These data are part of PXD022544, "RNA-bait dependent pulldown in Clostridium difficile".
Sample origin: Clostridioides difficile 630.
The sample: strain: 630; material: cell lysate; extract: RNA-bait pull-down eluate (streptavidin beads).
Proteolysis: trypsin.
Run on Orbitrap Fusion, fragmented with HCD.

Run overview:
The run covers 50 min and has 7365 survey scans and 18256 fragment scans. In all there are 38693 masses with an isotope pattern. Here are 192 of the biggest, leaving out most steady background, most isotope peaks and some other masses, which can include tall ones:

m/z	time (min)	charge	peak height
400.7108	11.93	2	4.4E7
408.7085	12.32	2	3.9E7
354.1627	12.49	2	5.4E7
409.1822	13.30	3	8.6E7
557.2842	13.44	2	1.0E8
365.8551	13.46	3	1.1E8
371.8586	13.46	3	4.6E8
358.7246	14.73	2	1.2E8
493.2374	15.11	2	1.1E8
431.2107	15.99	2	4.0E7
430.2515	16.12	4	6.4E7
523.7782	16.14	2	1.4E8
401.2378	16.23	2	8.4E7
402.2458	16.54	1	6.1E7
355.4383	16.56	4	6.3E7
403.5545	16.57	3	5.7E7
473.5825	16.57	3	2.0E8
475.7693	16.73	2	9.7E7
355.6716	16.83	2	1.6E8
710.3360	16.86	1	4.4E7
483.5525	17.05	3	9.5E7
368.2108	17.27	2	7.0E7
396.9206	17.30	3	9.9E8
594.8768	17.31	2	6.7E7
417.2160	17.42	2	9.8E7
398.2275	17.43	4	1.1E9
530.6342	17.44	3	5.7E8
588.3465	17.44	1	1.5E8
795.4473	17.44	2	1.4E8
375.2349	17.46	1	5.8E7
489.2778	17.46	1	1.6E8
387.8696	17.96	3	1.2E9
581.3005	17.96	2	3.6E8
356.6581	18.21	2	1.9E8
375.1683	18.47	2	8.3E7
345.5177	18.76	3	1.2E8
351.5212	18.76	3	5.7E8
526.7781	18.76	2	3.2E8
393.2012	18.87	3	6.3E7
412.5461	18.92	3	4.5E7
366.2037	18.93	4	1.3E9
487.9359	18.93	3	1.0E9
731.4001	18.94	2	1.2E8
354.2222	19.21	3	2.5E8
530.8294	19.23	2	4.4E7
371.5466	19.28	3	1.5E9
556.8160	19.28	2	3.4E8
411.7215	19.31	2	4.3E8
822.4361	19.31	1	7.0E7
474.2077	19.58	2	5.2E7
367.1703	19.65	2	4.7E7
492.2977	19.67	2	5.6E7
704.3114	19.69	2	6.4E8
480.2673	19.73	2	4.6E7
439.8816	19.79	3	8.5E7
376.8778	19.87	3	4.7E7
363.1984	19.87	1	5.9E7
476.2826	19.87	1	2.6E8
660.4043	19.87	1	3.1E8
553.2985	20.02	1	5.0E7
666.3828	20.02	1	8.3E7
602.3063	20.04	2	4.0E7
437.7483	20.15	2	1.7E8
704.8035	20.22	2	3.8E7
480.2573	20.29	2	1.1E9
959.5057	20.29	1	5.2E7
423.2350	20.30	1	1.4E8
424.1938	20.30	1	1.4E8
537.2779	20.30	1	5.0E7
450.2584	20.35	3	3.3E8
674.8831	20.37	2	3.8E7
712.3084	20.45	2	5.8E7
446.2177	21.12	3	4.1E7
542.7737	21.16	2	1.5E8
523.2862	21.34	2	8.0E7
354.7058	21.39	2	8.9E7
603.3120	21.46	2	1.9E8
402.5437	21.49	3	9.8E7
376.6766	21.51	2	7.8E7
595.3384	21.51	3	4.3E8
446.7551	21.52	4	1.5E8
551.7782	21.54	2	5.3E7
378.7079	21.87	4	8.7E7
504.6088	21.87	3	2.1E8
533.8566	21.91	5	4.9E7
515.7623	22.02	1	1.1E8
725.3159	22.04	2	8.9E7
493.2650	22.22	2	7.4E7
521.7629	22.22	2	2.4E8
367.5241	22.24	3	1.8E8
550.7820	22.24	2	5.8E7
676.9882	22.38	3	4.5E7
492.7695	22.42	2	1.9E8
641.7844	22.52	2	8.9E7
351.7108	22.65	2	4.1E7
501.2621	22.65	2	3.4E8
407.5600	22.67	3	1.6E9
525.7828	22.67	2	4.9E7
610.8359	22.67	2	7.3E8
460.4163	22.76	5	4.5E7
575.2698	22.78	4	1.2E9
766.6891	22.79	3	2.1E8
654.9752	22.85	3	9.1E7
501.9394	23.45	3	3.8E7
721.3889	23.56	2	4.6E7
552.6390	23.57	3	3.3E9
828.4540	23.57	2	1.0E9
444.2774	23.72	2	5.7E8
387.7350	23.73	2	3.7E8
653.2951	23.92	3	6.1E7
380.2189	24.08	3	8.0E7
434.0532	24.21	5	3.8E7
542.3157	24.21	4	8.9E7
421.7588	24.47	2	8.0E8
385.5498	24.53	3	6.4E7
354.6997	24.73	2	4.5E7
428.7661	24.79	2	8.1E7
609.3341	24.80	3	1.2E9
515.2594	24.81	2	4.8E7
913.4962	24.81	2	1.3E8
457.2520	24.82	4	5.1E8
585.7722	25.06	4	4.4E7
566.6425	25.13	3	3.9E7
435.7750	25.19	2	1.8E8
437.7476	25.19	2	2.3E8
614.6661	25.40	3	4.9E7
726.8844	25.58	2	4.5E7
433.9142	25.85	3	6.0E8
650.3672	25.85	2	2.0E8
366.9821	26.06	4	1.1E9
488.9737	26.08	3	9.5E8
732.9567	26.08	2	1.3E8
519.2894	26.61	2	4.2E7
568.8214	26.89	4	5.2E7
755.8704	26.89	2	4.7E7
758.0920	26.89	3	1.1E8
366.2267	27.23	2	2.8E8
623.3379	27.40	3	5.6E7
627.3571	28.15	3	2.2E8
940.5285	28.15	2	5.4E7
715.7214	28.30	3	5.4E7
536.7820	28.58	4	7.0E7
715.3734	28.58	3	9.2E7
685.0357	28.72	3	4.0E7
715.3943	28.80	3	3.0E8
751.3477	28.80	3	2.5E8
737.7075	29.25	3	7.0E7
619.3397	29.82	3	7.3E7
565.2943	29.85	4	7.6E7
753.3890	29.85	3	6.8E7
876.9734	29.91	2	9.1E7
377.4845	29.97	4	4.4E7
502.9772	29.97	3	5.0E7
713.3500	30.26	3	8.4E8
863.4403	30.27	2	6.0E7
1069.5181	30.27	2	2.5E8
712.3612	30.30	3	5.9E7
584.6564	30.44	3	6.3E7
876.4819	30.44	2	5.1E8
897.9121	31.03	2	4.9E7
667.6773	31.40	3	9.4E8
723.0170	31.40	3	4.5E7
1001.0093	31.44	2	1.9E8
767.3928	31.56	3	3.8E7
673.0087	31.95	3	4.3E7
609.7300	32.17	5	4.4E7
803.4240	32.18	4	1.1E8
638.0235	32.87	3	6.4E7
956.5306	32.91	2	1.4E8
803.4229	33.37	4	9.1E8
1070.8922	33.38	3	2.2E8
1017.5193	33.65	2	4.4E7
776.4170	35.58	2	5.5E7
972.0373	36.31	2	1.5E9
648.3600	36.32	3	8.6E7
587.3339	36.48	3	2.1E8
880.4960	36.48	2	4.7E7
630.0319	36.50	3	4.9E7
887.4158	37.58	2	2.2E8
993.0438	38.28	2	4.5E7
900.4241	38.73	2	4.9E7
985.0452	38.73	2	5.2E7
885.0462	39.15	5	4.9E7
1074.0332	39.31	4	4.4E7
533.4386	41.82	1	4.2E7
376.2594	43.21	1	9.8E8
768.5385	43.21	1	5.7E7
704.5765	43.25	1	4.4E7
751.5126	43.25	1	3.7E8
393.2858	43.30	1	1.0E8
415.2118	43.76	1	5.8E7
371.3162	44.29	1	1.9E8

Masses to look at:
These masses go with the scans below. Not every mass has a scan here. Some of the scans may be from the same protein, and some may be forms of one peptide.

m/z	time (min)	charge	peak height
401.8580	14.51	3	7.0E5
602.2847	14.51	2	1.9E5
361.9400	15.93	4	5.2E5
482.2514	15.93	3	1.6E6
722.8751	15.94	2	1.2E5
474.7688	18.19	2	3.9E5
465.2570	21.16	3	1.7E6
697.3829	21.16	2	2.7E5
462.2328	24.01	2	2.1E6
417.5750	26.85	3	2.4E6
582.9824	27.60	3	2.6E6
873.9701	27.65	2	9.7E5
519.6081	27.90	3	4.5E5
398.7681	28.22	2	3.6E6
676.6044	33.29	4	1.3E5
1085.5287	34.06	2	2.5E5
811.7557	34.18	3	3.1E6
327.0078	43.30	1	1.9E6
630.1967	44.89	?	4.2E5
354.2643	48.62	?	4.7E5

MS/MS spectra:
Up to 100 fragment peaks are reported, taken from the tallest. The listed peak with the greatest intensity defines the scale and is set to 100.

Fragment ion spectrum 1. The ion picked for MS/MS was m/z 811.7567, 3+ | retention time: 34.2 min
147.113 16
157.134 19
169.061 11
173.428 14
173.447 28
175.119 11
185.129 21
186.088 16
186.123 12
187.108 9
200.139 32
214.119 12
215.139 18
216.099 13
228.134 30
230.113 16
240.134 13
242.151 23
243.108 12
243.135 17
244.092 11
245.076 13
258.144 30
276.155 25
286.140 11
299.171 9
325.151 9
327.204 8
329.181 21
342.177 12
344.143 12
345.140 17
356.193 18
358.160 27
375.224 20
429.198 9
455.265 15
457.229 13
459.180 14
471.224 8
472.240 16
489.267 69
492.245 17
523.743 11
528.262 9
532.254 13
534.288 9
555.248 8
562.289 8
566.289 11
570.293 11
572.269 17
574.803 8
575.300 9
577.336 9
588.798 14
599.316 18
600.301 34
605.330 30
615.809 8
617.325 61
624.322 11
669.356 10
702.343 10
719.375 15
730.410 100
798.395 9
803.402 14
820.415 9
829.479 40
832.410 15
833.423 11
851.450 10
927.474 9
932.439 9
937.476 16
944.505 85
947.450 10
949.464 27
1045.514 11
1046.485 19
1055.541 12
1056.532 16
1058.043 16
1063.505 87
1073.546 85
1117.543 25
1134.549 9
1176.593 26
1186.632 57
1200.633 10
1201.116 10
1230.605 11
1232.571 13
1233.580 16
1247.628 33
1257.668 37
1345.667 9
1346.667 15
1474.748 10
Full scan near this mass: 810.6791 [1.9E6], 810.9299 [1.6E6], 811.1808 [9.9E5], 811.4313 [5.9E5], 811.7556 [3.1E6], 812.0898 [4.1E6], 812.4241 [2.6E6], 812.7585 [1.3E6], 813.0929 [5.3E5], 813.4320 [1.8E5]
Labelled peaks: [(147.113, "y1 +K"), (276.155, "y2 +E"), (375.224, "y3 +V"), (489.267, "y4 +N"), (617.325, "y5 +Q"), (730.410, "y6 +L"), (829.479, "y7 +V"), (944.505, "y8 +D"), (1073.546, "y9 +E"), (1186.632, "y10 +L"), (1257.668, "y11 +A"), (200.139, "b2 +AK"), (329.181, "b3 +E"), (492.245, "b4 +Y"), (605.330, "b5 +I"), (719.375, "b6 +N"), (820.415, "b7 +T"), (949.464, "b8 +E"), (1063.505, "b9 +N"), (532.254, "b9(2+)"), (1176.593, "b10 +I"), (588.798, "b10(2+)"), (1247.628, "b11 +A"), (624.322, "b11(2+)"), (258.144, "y2-H2O"), (472.240, "y4-NH3"), (599.316, "y5-H2O"), (600.301, "y5-NH3"), (927.474, "y8-NH3"), (1055.541, "y9-H2O"), (702.343, "b6-NH3"), (932.439, "b8-NH3"), (1046.485, "b9-NH3"), (523.743, "b9-NH3(2+)"), (1230.605, "b11-NH3"), (615.809, "b11-NH3(2+)"), (577.336, "a5"), (157.134, "int(IA-CO)"), (185.129, "int(IA)"), (186.123, "int(NV-CO)"), (214.119, "int(NV)"), (215.139, "int(LE-CO)"), (216.099, "int(NT)"), (228.134, "int(IN)"), (242.151, "int(LQ)"), (243.108, "int(QN)"), (243.135, "int(LE)"), (244.092, "int(EN)"), (245.076, "int(ED)"), (299.171, "int(NIA)"), (342.177, "int(QNV)"), (344.143, "int(EDV)"), (345.140, "int(NTE)"), (356.193, "int(LQN)"), (358.160, "int(LED)"), (429.198, "int(ALED)"), (455.265, "int(VLQN)"), (457.229, "int(LEDV)"), (459.180, "int(NTEN)")]
Assignment: AKEYINTENIALEDVLQNVEK (99%)

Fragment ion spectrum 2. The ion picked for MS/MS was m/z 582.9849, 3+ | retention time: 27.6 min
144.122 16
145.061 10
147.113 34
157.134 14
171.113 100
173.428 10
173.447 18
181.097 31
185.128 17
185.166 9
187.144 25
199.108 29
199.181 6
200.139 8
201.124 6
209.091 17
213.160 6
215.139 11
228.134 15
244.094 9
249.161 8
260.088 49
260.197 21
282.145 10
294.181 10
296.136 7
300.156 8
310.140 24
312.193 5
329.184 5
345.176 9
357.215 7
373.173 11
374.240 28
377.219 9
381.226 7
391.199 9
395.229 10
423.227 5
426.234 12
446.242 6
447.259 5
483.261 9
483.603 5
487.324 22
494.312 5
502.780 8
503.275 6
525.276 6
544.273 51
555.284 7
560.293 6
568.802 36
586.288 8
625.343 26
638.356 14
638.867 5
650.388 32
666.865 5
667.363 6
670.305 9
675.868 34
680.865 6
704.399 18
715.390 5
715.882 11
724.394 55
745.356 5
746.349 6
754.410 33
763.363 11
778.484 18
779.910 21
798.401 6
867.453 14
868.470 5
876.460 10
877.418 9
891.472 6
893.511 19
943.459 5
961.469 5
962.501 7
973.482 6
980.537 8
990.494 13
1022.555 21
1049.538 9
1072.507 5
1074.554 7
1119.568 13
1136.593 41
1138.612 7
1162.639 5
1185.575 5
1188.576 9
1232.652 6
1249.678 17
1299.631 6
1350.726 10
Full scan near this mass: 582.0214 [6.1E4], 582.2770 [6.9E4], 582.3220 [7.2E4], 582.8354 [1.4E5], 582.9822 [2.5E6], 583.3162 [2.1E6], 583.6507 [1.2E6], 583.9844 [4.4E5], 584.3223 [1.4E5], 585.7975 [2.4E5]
Labelled peaks: [(147.113, "y1 +K"), (260.197, "y2 +I"), (374.240, "y3 +N"), (487.324, "y4 +L"), (650.388, "y5 +Y"), (778.484, "y6 +K"), (893.511, "y7 +D"), (447.259, "y7(2+)"), (1022.555, "y8 +E"), (1136.593, "y9 +N"), (568.802, "y9(2+)"), (1249.678, "y10 +L"), (625.343, "y10(2+)"), (1350.726, "y11 +T"), (675.868, "y11(2+)"), (724.394, "y12(2+) +P"), (171.113, "b2 +GI"), (300.156, "b3 +E"), (357.215, "y3-NH3"), (1119.568, "y9-NH3"), (560.293, "y9-NH3(2+)"), (1232.652, "y10-NH3"), (666.865, "y11-H2O(2+)"), (715.390, "y12-H2O(2+)"), (715.882, "y12-NH3(2+)"), (779.910, "y13-H2O(2+)"), (282.145, "b3-H2O"), (181.097, "int(PT-H2O)"), (187.144, "int(TL-CO)"), (199.108, "int(PT)"), (200.139, "int(LN-CO)"), (215.139, "int(TL)"), (228.134, "int(LN)"), (244.094, "int(NE)"), (294.181, "int(PTL-H2O)"), (312.193, "int(PTL)"), (329.184, "int(TLN)"), (373.173, "int(EDK)"), (391.199, "int(YLN)"), (426.234, "int(PTLN)"), (670.305, "int(PTLNED)"), (667.363, "y11-H2O(2+) M+1")]
Assignment: GIEPTLNEDKYLNIK (90%)

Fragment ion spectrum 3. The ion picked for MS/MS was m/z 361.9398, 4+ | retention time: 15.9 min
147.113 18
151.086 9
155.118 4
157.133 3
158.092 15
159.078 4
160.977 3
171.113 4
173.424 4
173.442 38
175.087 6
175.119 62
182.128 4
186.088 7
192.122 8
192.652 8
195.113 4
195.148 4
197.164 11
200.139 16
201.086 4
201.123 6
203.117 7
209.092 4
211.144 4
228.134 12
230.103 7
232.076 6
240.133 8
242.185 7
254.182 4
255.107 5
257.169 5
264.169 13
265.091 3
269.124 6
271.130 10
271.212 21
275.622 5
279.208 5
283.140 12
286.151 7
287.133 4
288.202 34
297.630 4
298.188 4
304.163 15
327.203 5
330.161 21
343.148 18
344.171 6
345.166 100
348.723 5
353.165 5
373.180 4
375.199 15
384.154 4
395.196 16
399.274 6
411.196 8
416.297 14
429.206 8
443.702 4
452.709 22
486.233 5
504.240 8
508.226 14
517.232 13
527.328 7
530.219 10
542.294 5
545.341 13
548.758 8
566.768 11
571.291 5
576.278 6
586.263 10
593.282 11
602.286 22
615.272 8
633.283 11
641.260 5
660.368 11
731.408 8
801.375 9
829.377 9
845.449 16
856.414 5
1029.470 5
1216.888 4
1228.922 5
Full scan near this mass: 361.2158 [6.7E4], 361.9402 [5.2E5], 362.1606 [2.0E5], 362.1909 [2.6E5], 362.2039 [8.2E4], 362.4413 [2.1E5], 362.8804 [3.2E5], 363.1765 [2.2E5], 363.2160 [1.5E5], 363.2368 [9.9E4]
Labelled peaks: [(175.119, "y1 +R"), (304.163, "y2 +E"), (375.199, "y3 +A"), (504.240, "y4 +E"), (633.283, "y5 +E"), (395.196, "y6(2+) +R"), (452.709, "y7(2+) +D"), (517.232, "y8(2+) +E"), (566.768, "y9(2+) +V"), (602.286, "y10(2+) +A"), (242.185, "b2 +IK"), (571.291, "b10(2+)"), (158.092, "y1-NH3"), (286.151, "y2-H2O"), (287.133, "y2-NH3"), (486.233, "y4-H2O"), (615.272, "y5-H2O"), (443.702, "y7-H2O(2+)"), (508.226, "y8-H2O(2+)"), (593.282, "y10-H2O(2+)"), (530.219, "int(EDRE)")]
Assignment: IKAVEDREEAER (99%)

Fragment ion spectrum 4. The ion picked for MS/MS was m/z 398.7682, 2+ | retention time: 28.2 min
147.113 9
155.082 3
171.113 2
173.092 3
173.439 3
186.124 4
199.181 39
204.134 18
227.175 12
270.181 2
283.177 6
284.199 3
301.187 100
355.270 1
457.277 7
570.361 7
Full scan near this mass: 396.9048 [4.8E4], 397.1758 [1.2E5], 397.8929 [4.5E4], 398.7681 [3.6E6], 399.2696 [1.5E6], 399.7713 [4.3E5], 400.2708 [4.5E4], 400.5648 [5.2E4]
Labelled peaks: [(147.113, "y1 +K"), (204.134, "y2 +G"), (301.187, "y3 +P"), (457.277, "y5 +GV"), (570.361, "y6 +I"), (227.175, "b2 +LL"), (186.124, "y2-H2O"), (283.177, "y3-H2O"), (199.181, "a2"), (155.082, "int(PG)"), (171.113, "int(IG)"), (270.181, "int(IGV)"), (284.199, "int(LIG)")]
Assignment: LLIGVPGK (99%)

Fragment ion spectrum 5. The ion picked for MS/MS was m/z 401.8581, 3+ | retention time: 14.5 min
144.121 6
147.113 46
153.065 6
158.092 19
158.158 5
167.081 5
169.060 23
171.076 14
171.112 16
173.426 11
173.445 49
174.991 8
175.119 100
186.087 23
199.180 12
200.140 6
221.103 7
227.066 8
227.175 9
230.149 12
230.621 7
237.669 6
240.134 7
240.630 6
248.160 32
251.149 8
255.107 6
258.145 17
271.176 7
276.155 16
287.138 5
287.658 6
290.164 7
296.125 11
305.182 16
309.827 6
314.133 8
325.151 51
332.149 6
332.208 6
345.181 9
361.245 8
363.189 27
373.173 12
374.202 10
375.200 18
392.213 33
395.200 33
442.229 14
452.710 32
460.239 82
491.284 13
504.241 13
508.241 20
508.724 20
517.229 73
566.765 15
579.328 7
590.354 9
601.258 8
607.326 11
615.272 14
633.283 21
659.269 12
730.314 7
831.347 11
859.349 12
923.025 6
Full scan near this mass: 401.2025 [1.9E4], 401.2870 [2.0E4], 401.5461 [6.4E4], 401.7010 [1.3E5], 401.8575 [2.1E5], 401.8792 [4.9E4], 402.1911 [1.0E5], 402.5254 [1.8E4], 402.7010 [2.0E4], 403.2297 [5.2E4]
Compared with scan 3, this peptide measures about 241.18 Da lighter. The peaks in common include that scan's y1, y3, y4, y5, y6(2+), y7(2+), y8(2+) and y9(2+).
Labelled peaks: [(175.119, "y1 +R"), (375.200, "y3 +AE"), (504.241, "y4 +E"), (633.283, "y5 +E"), (395.200, "y6(2+) +R"), (452.710, "y7(2+) +D"), (517.229, "y8(2+) +E"), (566.765, "y9(2+) +V"), (171.112, "b2 +AV"), (158.092, "y1-NH3"), (287.138, "y2-NH3"), (615.272, "y5-H2O"), (508.724, "y8-NH3(2+)")]
Assignment: AVEDREEAER (99%)

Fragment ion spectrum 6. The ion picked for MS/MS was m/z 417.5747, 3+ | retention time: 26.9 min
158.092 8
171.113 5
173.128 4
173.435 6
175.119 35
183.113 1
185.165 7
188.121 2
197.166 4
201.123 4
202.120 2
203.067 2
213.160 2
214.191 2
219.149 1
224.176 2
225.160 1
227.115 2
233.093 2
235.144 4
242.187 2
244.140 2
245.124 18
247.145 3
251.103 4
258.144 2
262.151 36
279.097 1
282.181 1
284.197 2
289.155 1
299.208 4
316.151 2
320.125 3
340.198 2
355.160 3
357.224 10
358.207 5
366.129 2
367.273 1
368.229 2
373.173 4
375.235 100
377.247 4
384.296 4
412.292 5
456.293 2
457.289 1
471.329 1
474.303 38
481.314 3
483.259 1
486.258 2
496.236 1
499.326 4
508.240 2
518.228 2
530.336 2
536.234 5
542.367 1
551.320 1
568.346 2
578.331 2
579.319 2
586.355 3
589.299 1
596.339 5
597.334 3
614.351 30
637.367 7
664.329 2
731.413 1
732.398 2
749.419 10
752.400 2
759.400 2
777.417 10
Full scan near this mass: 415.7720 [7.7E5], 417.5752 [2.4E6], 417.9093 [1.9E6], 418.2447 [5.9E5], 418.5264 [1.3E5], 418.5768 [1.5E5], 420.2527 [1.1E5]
Labelled peaks: [(175.119, "y1 +R"), (262.151, "y2 +S"), (375.235, "y3 +I"), (188.121, "y3(2+)"), (474.303, "y4 +V"), (637.367, "y5 +Y"), (752.400, "y6 +D"), (242.187, "b2 +KL"), (299.208, "b3 +G"), (412.292, "b4 +L"), (499.326, "b5 +S"), (614.351, "b6 +D"), (777.417, "b7 +Y"), (158.092, "y1-NH3"), (244.140, "y2-H2O"), (245.124, "y2-NH3"), (357.224, "y3-H2O"), (358.207, "y3-NH3"), (456.293, "y4-H2O"), (224.176, "b2-H2O"), (225.160, "b2-NH3"), (282.181, "b3-NH3"), (481.314, "b5-H2O"), (596.339, "b6-H2O"), (759.400, "b7-H2O"), (214.191, "a2"), (384.296, "a4"), (471.329, "a5"), (586.355, "a6"), (749.419, "a7"), (171.113, "int(LG)"), (173.128, "int(LS-CO)"), (183.113, "int(LS-H2O)"), (185.165, "int(VI-CO)"), (201.123, "int(LS)"), (203.067, "int(SD)"), (213.160, "int(VI)"), (251.103, "int(DY-CO)"), (258.144, "int(GLS)"), (279.097, "int(DY)"), (284.197, "int(LGL)"), (316.151, "int(LSD)"), (366.129, "int(SDY)"), (373.173, "int(GLSD)")]
Assignment: KLGLSDYVISR (99%)

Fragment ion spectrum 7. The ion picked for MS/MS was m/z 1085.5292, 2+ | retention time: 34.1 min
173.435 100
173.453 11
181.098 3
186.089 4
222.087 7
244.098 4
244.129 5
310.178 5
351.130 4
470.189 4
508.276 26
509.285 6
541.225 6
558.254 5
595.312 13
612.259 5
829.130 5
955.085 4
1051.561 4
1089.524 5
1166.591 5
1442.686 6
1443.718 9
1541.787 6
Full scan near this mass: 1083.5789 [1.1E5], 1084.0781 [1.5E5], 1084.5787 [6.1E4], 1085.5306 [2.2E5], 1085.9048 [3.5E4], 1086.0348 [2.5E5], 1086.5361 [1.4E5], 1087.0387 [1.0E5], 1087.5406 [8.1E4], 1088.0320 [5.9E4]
Labelled peaks: [(310.178, "y2 +YK"), (508.276, "y4 +PT"), (595.312, "y5 +S"), (1051.561, "y9"), (1166.591, "y10 +D"), (1442.686, "y12 +EF"), (1541.787, "y13 +V"), (244.129, "b3 +SGV"), (558.254, "b6 +ENA"), (470.189, "b5-NH3"), (541.225, "b6-NH3"), (612.259, "b7-NH3")]
Assignment: SGVENAAVEFDIETLSPTYK (90%)

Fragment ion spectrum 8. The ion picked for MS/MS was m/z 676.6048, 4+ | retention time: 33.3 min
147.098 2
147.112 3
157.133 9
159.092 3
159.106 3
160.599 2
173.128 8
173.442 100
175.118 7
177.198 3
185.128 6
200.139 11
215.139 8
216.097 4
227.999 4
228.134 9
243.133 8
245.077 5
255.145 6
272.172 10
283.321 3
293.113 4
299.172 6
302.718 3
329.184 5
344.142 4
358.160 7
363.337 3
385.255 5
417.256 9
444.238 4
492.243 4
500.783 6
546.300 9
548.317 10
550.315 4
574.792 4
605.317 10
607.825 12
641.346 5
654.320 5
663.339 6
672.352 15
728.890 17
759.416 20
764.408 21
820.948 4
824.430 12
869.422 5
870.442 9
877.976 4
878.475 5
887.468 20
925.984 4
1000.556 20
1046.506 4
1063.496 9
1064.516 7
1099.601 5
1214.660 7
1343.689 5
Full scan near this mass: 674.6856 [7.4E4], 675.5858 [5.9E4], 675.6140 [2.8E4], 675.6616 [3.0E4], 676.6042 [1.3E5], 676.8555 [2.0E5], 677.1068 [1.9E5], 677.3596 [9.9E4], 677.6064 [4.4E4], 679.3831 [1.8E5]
Compared with scan 1, this peptide measures about 270.14 Da heavier. Recurring here: that scan's b2, b3, b4, b5 and b9. Moved by the same mass: that scan's y1 to 417.256 (y3 here), y2 to 546.300 (y4 here), y4 to 759.416 (y6 here), y5 to 887.468 (y7 here), y6 to 1000.556 (y8 here).
Labelled peaks: [(175.118, "y1 +R"), (417.256, "y3 +KN"), (546.300, "y4 +E"), (759.416, "y6 +NV"), (887.468, "y7 +Q"), (444.238, "y7(2+)"), (1000.556, "y8 +L"), (500.783, "y8(2+)"), (1099.601, "y9 +V"), (550.315, "y9(2+)"), (1214.660, "y10 +D"), (607.825, "y10(2+)"), (1343.689, "y11 +E"), (672.352, "y11(2+)"), (728.890, "y12(2+) +L"), (764.408, "y13(2+) +A"), (820.948, "y14(2+) +I"), (877.976, "y15(2+) +N"), (200.139, "b2 +AK"), (329.184, "b3 +E"), (492.243, "b4 +Y"), (605.317, "b5 +I"), (1063.496, "b9"), (870.442, "y7-NH3"), (663.339, "y11-H2O(2+)"), (157.133, "int(IA-CO)"), (185.128, "int(IA)"), (215.139, "int(LE-CO)"), (216.097, "int(NT)"), (228.134, "int(IN)"), (243.133, "int(LE)"), (245.077, "int(ED)"), (293.113, "int(EY)"), (299.172, "int(NIA)"), (344.142, "int(EDV)"), (358.160, "int(LED)"), (878.475, "y15(2+) M+1")]
Assignment: AKEYINTENIALEDVLQNVEKNR (99%)

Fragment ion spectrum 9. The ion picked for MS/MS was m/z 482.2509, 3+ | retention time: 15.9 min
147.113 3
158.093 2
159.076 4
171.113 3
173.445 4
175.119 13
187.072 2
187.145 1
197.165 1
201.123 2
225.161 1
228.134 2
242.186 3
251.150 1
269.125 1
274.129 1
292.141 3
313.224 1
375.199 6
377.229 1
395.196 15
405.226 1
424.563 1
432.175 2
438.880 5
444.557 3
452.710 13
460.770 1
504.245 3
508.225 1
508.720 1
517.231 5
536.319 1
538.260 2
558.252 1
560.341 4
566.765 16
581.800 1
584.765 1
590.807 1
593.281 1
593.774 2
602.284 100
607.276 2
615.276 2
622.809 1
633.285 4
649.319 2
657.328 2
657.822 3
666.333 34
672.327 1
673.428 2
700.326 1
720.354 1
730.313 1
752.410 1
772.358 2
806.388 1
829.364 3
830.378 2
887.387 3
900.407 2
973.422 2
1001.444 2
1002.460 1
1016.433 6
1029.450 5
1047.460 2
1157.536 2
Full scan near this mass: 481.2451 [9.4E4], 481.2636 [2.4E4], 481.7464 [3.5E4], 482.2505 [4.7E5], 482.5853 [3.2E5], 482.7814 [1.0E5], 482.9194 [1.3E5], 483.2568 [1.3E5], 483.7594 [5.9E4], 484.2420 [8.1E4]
Same neutral mass as scan 3, at another charge and at about the same time. Recurring here: scan 3's y3, y4, y5, y6(2+), y7(2+), y8(2+), y9(2+) and y10(2+).
Labelled peaks: [(175.119, "y1 +R"), (375.199, "y3 +AE"), (504.245, "y4 +E"), (633.285, "y5 +E"), (395.196, "y6(2+) +R"), (452.710, "y7(2+) +D"), (517.231, "y8(2+) +E"), (566.765, "y9(2+) +V"), (602.284, "y10(2+) +A"), (666.333, "y11(2+) +K"), (444.557, "y11(3+)"), (242.186, "b2 +IK"), (313.224, "b3 +A"), (158.093, "y1-NH3"), (615.276, "y5-H2O"), (772.358, "y6-NH3"), (887.387, "y7-NH3"), (1016.433, "y8-NH3"), (508.225, "y8-H2O(2+)"), (508.720, "y8-NH3(2+)"), (558.252, "y9-NH3(2+)"), (593.281, "y10-H2O(2+)"), (593.774, "y10-NH3(2+)"), (657.328, "y11-H2O(2+)"), (657.822, "y11-NH3(2+)"), (225.161, "b2-NH3"), (171.113, "int(AV)")]
Assignment: IKAVEDREEAER (99%)

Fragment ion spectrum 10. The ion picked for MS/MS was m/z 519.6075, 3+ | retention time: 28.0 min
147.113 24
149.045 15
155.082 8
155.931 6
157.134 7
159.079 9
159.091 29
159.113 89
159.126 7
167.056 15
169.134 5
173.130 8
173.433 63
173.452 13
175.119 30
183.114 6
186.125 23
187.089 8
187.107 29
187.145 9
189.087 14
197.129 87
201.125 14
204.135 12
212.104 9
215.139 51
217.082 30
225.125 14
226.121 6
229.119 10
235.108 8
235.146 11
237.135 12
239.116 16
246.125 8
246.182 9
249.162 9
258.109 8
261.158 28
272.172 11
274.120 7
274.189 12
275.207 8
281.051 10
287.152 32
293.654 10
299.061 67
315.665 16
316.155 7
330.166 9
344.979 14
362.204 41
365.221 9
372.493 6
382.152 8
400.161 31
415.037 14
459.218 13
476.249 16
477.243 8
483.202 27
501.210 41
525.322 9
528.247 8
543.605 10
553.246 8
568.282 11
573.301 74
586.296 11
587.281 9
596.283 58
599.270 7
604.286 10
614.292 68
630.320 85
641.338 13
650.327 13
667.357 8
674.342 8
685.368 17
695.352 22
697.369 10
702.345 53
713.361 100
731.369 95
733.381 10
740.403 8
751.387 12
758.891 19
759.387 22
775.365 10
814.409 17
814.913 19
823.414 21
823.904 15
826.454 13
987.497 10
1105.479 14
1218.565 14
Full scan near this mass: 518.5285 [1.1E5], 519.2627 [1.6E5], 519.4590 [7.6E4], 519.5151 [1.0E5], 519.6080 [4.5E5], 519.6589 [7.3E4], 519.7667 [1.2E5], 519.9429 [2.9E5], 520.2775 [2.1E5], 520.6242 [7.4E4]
Labelled peaks: [(147.113, "y1 +K"), (204.135, "y2 +G"), (261.158, "y3 +G"), (362.204, "y4 +T"), (476.249, "y5 +N"), (573.301, "y6 +P"), (287.152, "y6(2+)"), (630.320, "y7 +G"), (315.665, "y7(2+)"), (731.369, "y8 +T"), (400.161, "b3 +DFH"), (501.210, "b4 +T"), (614.292, "b5 +L"), (713.361, "b6 +V"), (826.454, "b7 +I"), (186.125, "y2-H2O"), (187.107, "y2-NH3"), (459.218, "y5-NH3"), (382.152, "b3-H2O"), (483.202, "b4-H2O"), (596.283, "b5-H2O"), (695.352, "b6-H2O"), (235.108, "a2"), (586.296, "a5"), (685.368, "a6"), (155.082, "int(GP)"), (159.079, "int(TG)"), (187.145, "int(TL-CO)"), (197.129, "int(TL-H2O)"), (212.104, "int(PN)"), (215.139, "int(TL)"), (239.116, "int(HT)")]
Assignment: DFHTLVITGPNTGGK (99%)

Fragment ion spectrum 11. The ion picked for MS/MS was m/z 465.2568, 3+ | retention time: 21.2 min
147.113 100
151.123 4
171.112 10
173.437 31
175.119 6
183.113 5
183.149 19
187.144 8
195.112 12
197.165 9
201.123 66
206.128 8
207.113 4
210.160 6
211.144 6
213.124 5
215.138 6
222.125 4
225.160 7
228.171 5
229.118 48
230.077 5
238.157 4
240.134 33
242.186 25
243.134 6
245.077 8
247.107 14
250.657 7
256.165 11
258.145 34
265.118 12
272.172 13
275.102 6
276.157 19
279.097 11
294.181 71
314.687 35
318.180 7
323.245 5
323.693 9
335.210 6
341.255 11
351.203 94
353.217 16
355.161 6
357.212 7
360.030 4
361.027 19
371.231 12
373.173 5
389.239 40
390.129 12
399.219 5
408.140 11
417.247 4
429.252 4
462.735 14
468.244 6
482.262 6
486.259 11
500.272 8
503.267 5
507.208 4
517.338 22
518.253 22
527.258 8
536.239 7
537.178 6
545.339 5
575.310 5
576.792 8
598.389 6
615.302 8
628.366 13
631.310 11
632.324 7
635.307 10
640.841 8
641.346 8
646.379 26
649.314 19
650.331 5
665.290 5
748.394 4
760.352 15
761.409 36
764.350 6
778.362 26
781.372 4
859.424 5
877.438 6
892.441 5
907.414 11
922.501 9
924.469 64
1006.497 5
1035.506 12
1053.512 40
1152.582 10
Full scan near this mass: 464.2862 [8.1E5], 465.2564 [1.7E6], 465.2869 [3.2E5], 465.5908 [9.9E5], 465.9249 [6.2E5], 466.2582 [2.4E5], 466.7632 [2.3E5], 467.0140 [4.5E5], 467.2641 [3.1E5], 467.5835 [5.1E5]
Labelled peaks: [(147.113, "y1 +K"), (276.157, "y2 +E"), (389.239, "y3 +L"), (517.338, "y4 +K"), (646.379, "y5 +E"), (323.693, "y5(2+)"), (761.409, "y6 +D"), (924.469, "y7 +Y"), (462.735, "y7(2+)"), (1053.512, "y8 +E"), (527.258, "y8(2+)"), (1152.582, "y9 +V"), (576.792, "y9(2+)"), (640.841, "y10(2+) +K"), (242.186, "b2 +LK"), (341.255, "b3 +V"), (748.394, "b6 +EYD"), (877.438, "b7 +E"), (503.267, "b8(2+) +K"), (258.145, "y2-H2O"), (371.231, "y3-H2O"), (250.657, "y4-NH3(2+)"), (628.366, "y5-H2O"), (314.687, "y5-H2O(2+)"), (1035.506, "y8-H2O"), (518.253, "y8-H2O(2+)"), (632.324, "y10-NH3(2+)"), (225.160, "b2-NH3"), (323.245, "b3-H2O"), (859.424, "b7-H2O"), (201.123, "int(VE-CO)"), (215.138, "int(LE-CO)"), (228.171, "int(KV)"), (229.118, "int(VE)"), (243.134, "int(LE)"), (245.077, "int(DE)"), (279.097, "int(YD)"), (355.161, "int(DEK-H2O)"), (357.212, "int(KVE)"), (373.173, "int(DEK)"), (390.129, "int(EYD-H2O)"), (408.140, "int(EYD)"), (486.259, "int(DEKL)"), (500.272, "int(EKLE)"), (507.208, "int(VEYD)"), (536.239, "int(YDEK)"), (641.346, "y10(2+) M+1")]
Assignment: LKVEYDEKLEK (99%)

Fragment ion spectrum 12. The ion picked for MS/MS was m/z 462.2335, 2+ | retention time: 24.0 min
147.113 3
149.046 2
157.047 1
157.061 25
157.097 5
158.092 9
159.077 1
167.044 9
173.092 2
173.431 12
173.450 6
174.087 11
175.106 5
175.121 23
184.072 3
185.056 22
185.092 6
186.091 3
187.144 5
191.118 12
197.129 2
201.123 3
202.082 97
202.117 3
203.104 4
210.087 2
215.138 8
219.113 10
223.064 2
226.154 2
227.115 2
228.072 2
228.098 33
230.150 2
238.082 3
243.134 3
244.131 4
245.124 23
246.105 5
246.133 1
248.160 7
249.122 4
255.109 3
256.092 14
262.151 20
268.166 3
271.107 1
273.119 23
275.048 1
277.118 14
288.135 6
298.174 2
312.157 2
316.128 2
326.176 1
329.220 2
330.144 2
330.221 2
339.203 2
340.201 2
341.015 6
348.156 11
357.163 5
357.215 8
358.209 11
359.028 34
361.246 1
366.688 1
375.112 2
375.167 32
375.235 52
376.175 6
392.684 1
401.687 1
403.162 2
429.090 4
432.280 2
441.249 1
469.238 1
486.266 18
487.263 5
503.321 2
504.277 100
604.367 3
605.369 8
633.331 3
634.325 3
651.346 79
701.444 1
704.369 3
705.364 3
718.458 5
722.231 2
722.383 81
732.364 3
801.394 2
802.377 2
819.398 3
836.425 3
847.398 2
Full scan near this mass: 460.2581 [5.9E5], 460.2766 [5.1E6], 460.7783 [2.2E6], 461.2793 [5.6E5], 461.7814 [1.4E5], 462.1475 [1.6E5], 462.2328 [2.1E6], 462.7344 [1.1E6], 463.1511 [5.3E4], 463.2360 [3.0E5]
Labelled peaks: [(175.121, "y1 +R"), (262.151, "y2 +S"), (375.235, "y3 +I"), (504.277, "y4 +E"), (651.346, "y5 +F"), (326.176, "y5(2+)"), (722.383, "y6 +A"), (836.425, "y7 +N"), (202.082, "b2 +SN"), (273.119, "b3 +A"), (158.092, "y1-NH3"), (358.209, "y3-NH3"), (486.266, "y4-H2O"), (244.131, "y4-NH3(2+)"), (633.331, "y5-H2O"), (634.325, "y5-NH3"), (704.369, "y6-H2O"), (819.398, "y7-NH3"), (184.072, "b2-H2O"), (185.056, "b2-NH3"), (255.109, "b3-H2O"), (256.092, "b3-NH3"), (403.162, "b4-NH3"), (174.087, "a2"), (245.124, "a3"), (191.118, "int(AF-CO)"), (201.123, "int(IS)"), (215.138, "int(EI-CO)"), (219.113, "int(AF)"), (243.134, "int(EI)"), (249.122, "int(FE-CO)"), (277.118, "int(FE)"), (330.144, "int(AFE-H2O)"), (348.156, "int(AFE)")]
Assignment: SNAFEISR (99%)

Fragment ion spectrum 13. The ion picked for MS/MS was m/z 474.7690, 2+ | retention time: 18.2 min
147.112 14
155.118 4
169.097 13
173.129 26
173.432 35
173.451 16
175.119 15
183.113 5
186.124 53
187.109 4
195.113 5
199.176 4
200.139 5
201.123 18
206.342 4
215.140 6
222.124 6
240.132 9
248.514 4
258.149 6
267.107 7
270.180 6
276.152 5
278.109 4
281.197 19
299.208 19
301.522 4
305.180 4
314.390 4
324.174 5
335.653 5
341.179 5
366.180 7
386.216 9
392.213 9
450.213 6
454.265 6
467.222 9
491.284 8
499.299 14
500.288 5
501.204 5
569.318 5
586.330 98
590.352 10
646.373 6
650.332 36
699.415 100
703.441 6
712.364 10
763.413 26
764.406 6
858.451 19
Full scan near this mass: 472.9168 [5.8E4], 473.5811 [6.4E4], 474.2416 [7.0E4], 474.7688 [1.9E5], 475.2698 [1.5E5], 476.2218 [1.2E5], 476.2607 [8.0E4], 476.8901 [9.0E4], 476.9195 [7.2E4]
Labelled peaks: [(175.119, "y1 +R"), (450.213, "y3 +QM[Oxidation]"), (650.332, "y5 +SI"), (763.413, "y6 +L"), (186.124, "b2 +GK"), (299.208, "b3 +L"), (386.216, "y3-CH4SO"), (499.299, "y4-CH4SO"), (586.330, "y5-CH4SO"), (699.415, "y6-CH4SO"), (169.097, "b2-NH3"), (281.197, "b3-H2O")]
Assignment: GKLSIQM[Oxidation]R (95%)

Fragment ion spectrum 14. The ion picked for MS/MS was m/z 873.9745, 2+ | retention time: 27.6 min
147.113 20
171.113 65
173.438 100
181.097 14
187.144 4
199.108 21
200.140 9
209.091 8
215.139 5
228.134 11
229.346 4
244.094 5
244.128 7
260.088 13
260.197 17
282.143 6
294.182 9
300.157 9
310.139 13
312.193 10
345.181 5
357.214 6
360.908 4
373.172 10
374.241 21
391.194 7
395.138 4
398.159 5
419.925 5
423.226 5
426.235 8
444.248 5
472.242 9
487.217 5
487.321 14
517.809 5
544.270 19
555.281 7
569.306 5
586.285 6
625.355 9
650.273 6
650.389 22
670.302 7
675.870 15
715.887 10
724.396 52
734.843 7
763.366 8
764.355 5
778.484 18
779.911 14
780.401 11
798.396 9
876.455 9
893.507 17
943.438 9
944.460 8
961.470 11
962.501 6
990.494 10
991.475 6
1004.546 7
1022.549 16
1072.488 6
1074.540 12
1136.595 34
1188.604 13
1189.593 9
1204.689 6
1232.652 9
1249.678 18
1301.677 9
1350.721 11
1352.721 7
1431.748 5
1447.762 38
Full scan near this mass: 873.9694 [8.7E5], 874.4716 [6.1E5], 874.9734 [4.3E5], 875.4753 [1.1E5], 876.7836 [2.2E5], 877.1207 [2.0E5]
Same neutral mass as scan 2, at another charge and at about the same time. Recurring here: that scan's y7, y8, y9, y10, y10(2+), y11, y11(2+) and y12(2+).
Labelled peaks: [(147.113, "y1 +K"), (260.197, "y2 +I"), (374.241, "y3 +N"), (487.321, "y4 +L"), (650.389, "y5 +Y"), (778.484, "y6 +K"), (893.507, "y7 +D"), (1022.549, "y8 +E"), (1136.595, "y9 +N"), (1249.678, "y10 +L"), (625.355, "y10(2+)"), (1350.721, "y11 +T"), (675.870, "y11(2+)"), (1447.762, "y12 +P"), (724.396, "y12(2+)"), (171.113, "b2 +GI"), (300.157, "b3 +E"), (357.214, "y3-NH3"), (1004.546, "y8-H2O"), (1232.652, "y10-NH3"), (715.887, "y12-NH3(2+)"), (779.911, "y13-H2O(2+)"), (780.401, "y13-NH3(2+)"), (282.143, "b3-H2O"), (181.097, "int(PT-H2O)"), (187.144, "int(TL-CO)"), (199.108, "int(PT)"), (200.140, "int(LN-CO)"), (215.139, "int(TL)"), (228.134, "int(LN)"), (244.094, "int(NE)"), (244.128, "int(DK)"), (294.182, "int(PTL-H2O)"), (312.193, "int(PTL)"), (373.172, "int(EDK)"), (426.235, "int(PTLN)"), (487.217, "int(NEDK)"), (555.281, "int(PTLNE)"), (670.302, "int(PTLNED)")]
Assignment: GIEPTLNEDKYLNIK (90%)

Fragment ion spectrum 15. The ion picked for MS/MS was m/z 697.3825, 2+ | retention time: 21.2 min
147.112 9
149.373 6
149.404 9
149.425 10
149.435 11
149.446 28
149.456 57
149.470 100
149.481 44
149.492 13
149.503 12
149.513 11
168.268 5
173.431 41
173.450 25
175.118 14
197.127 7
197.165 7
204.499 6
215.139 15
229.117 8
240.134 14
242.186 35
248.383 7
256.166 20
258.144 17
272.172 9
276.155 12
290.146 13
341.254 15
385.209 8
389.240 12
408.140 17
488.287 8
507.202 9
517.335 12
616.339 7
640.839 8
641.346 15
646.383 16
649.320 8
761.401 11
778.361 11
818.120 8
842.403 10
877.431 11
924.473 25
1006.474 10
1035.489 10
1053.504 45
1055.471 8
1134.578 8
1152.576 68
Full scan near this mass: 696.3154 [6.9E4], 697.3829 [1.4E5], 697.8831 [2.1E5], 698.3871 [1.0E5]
The same neutral mass as scan 11, at another charge and at about the same time. The peaks in common include scan 11's y3, y4, y5, y6, y7, y8, y9 and y10(2+).
Labelled peaks: [(147.112, "y1 +K"), (276.155, "y2 +E"), (389.240, "y3 +L"), (517.335, "y4 +K"), (646.383, "y5 +E"), (761.401, "y6 +D"), (924.473, "y7 +Y"), (1053.504, "y8 +E"), (1152.576, "y9 +V"), (640.839, "y10(2+) +K"), (242.186, "b2 +LK"), (341.254, "b3 +V"), (877.431, "b7"), (258.144, "y2-H2O"), (1035.489, "y8-H2O"), (1134.578, "y9-H2O"), (616.339, "b5-NH3"), (408.140, "int(EYD)")]
Assignment: LKVEYDEKLEK (99%)

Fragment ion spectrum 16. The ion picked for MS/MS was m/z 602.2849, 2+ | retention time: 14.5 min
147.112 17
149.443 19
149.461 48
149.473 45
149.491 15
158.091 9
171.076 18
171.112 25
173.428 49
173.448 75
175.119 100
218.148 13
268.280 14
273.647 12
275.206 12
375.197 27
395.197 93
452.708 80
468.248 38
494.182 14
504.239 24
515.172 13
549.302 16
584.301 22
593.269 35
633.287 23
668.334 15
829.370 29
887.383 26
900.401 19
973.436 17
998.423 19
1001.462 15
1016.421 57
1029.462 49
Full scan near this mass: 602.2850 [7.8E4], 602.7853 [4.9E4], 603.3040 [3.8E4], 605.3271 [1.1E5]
Same neutral mass as scan 5, in a different charge state and at about the same time. Recurring here: scan 5's b2, y1, y3, y4, y5, y6(2+) and y7(2+).
Labelled peaks: [(175.119, "y1 +R"), (375.197, "y3 +AE"), (504.239, "y4 +E"), (633.287, "y5 +E"), (395.197, "y6(2+) +R"), (452.708, "y7(2+) +D"), (171.112, "b2 +AV"), (829.370, "b7"), (900.401, "b8 +A"), (1029.462, "b9 +E"), (158.091, "y1-NH3"), (887.383, "y7-NH3"), (1016.421, "y8-NH3"), (593.269, "parent-H2O(2+)")]
Assignment: AVEDREEAER (99%)

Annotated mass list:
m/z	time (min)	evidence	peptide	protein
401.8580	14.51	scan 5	AVEDREEAER	mutS2
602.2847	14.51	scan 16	AVEDREEAER	mutS2
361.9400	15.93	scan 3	IKAVEDREEAER	mutS2
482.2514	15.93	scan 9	IKAVEDREEAER	mutS2
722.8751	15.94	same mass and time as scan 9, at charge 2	IKAVEDREEAER	mutS2
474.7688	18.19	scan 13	GKLSIQM[Oxidation]R	mutS2
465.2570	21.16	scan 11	LKVEYDEKLEK	mutS2
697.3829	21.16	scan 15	LKVEYDEKLEK	mutS2
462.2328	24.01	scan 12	SNAFEISR	mutS2
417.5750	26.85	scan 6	KLGLSDYVISR	mutS2
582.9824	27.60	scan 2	GIEPTLNEDKYLNIK	mutS2
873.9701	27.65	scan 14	GIEPTLNEDKYLNIK	mutS2
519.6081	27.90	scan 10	DFHTLVITGPNTGGK	mutS2
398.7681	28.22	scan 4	LLIGVPGK	mutS2
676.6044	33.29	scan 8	AKEYINTENIALEDVLQNVEKNR	mutS2
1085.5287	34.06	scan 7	SGVENAAVEFDIETLSPTYK	mutS2
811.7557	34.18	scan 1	AKEYINTENIALEDVLQNVEK	mutS2
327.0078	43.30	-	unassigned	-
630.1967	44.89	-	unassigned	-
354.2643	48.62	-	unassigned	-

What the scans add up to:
- Scans 1, 2, 3, 4, 5, 6, 7, 8, 9, 10, 11, 12, 13, 14, 15 and 16: 12 peptides of Endonuclease MutS2 (mutS2, Q189Q3). These scans cover residues 283-305, 327-341, 461-542 and 550-560 of its 792 residues.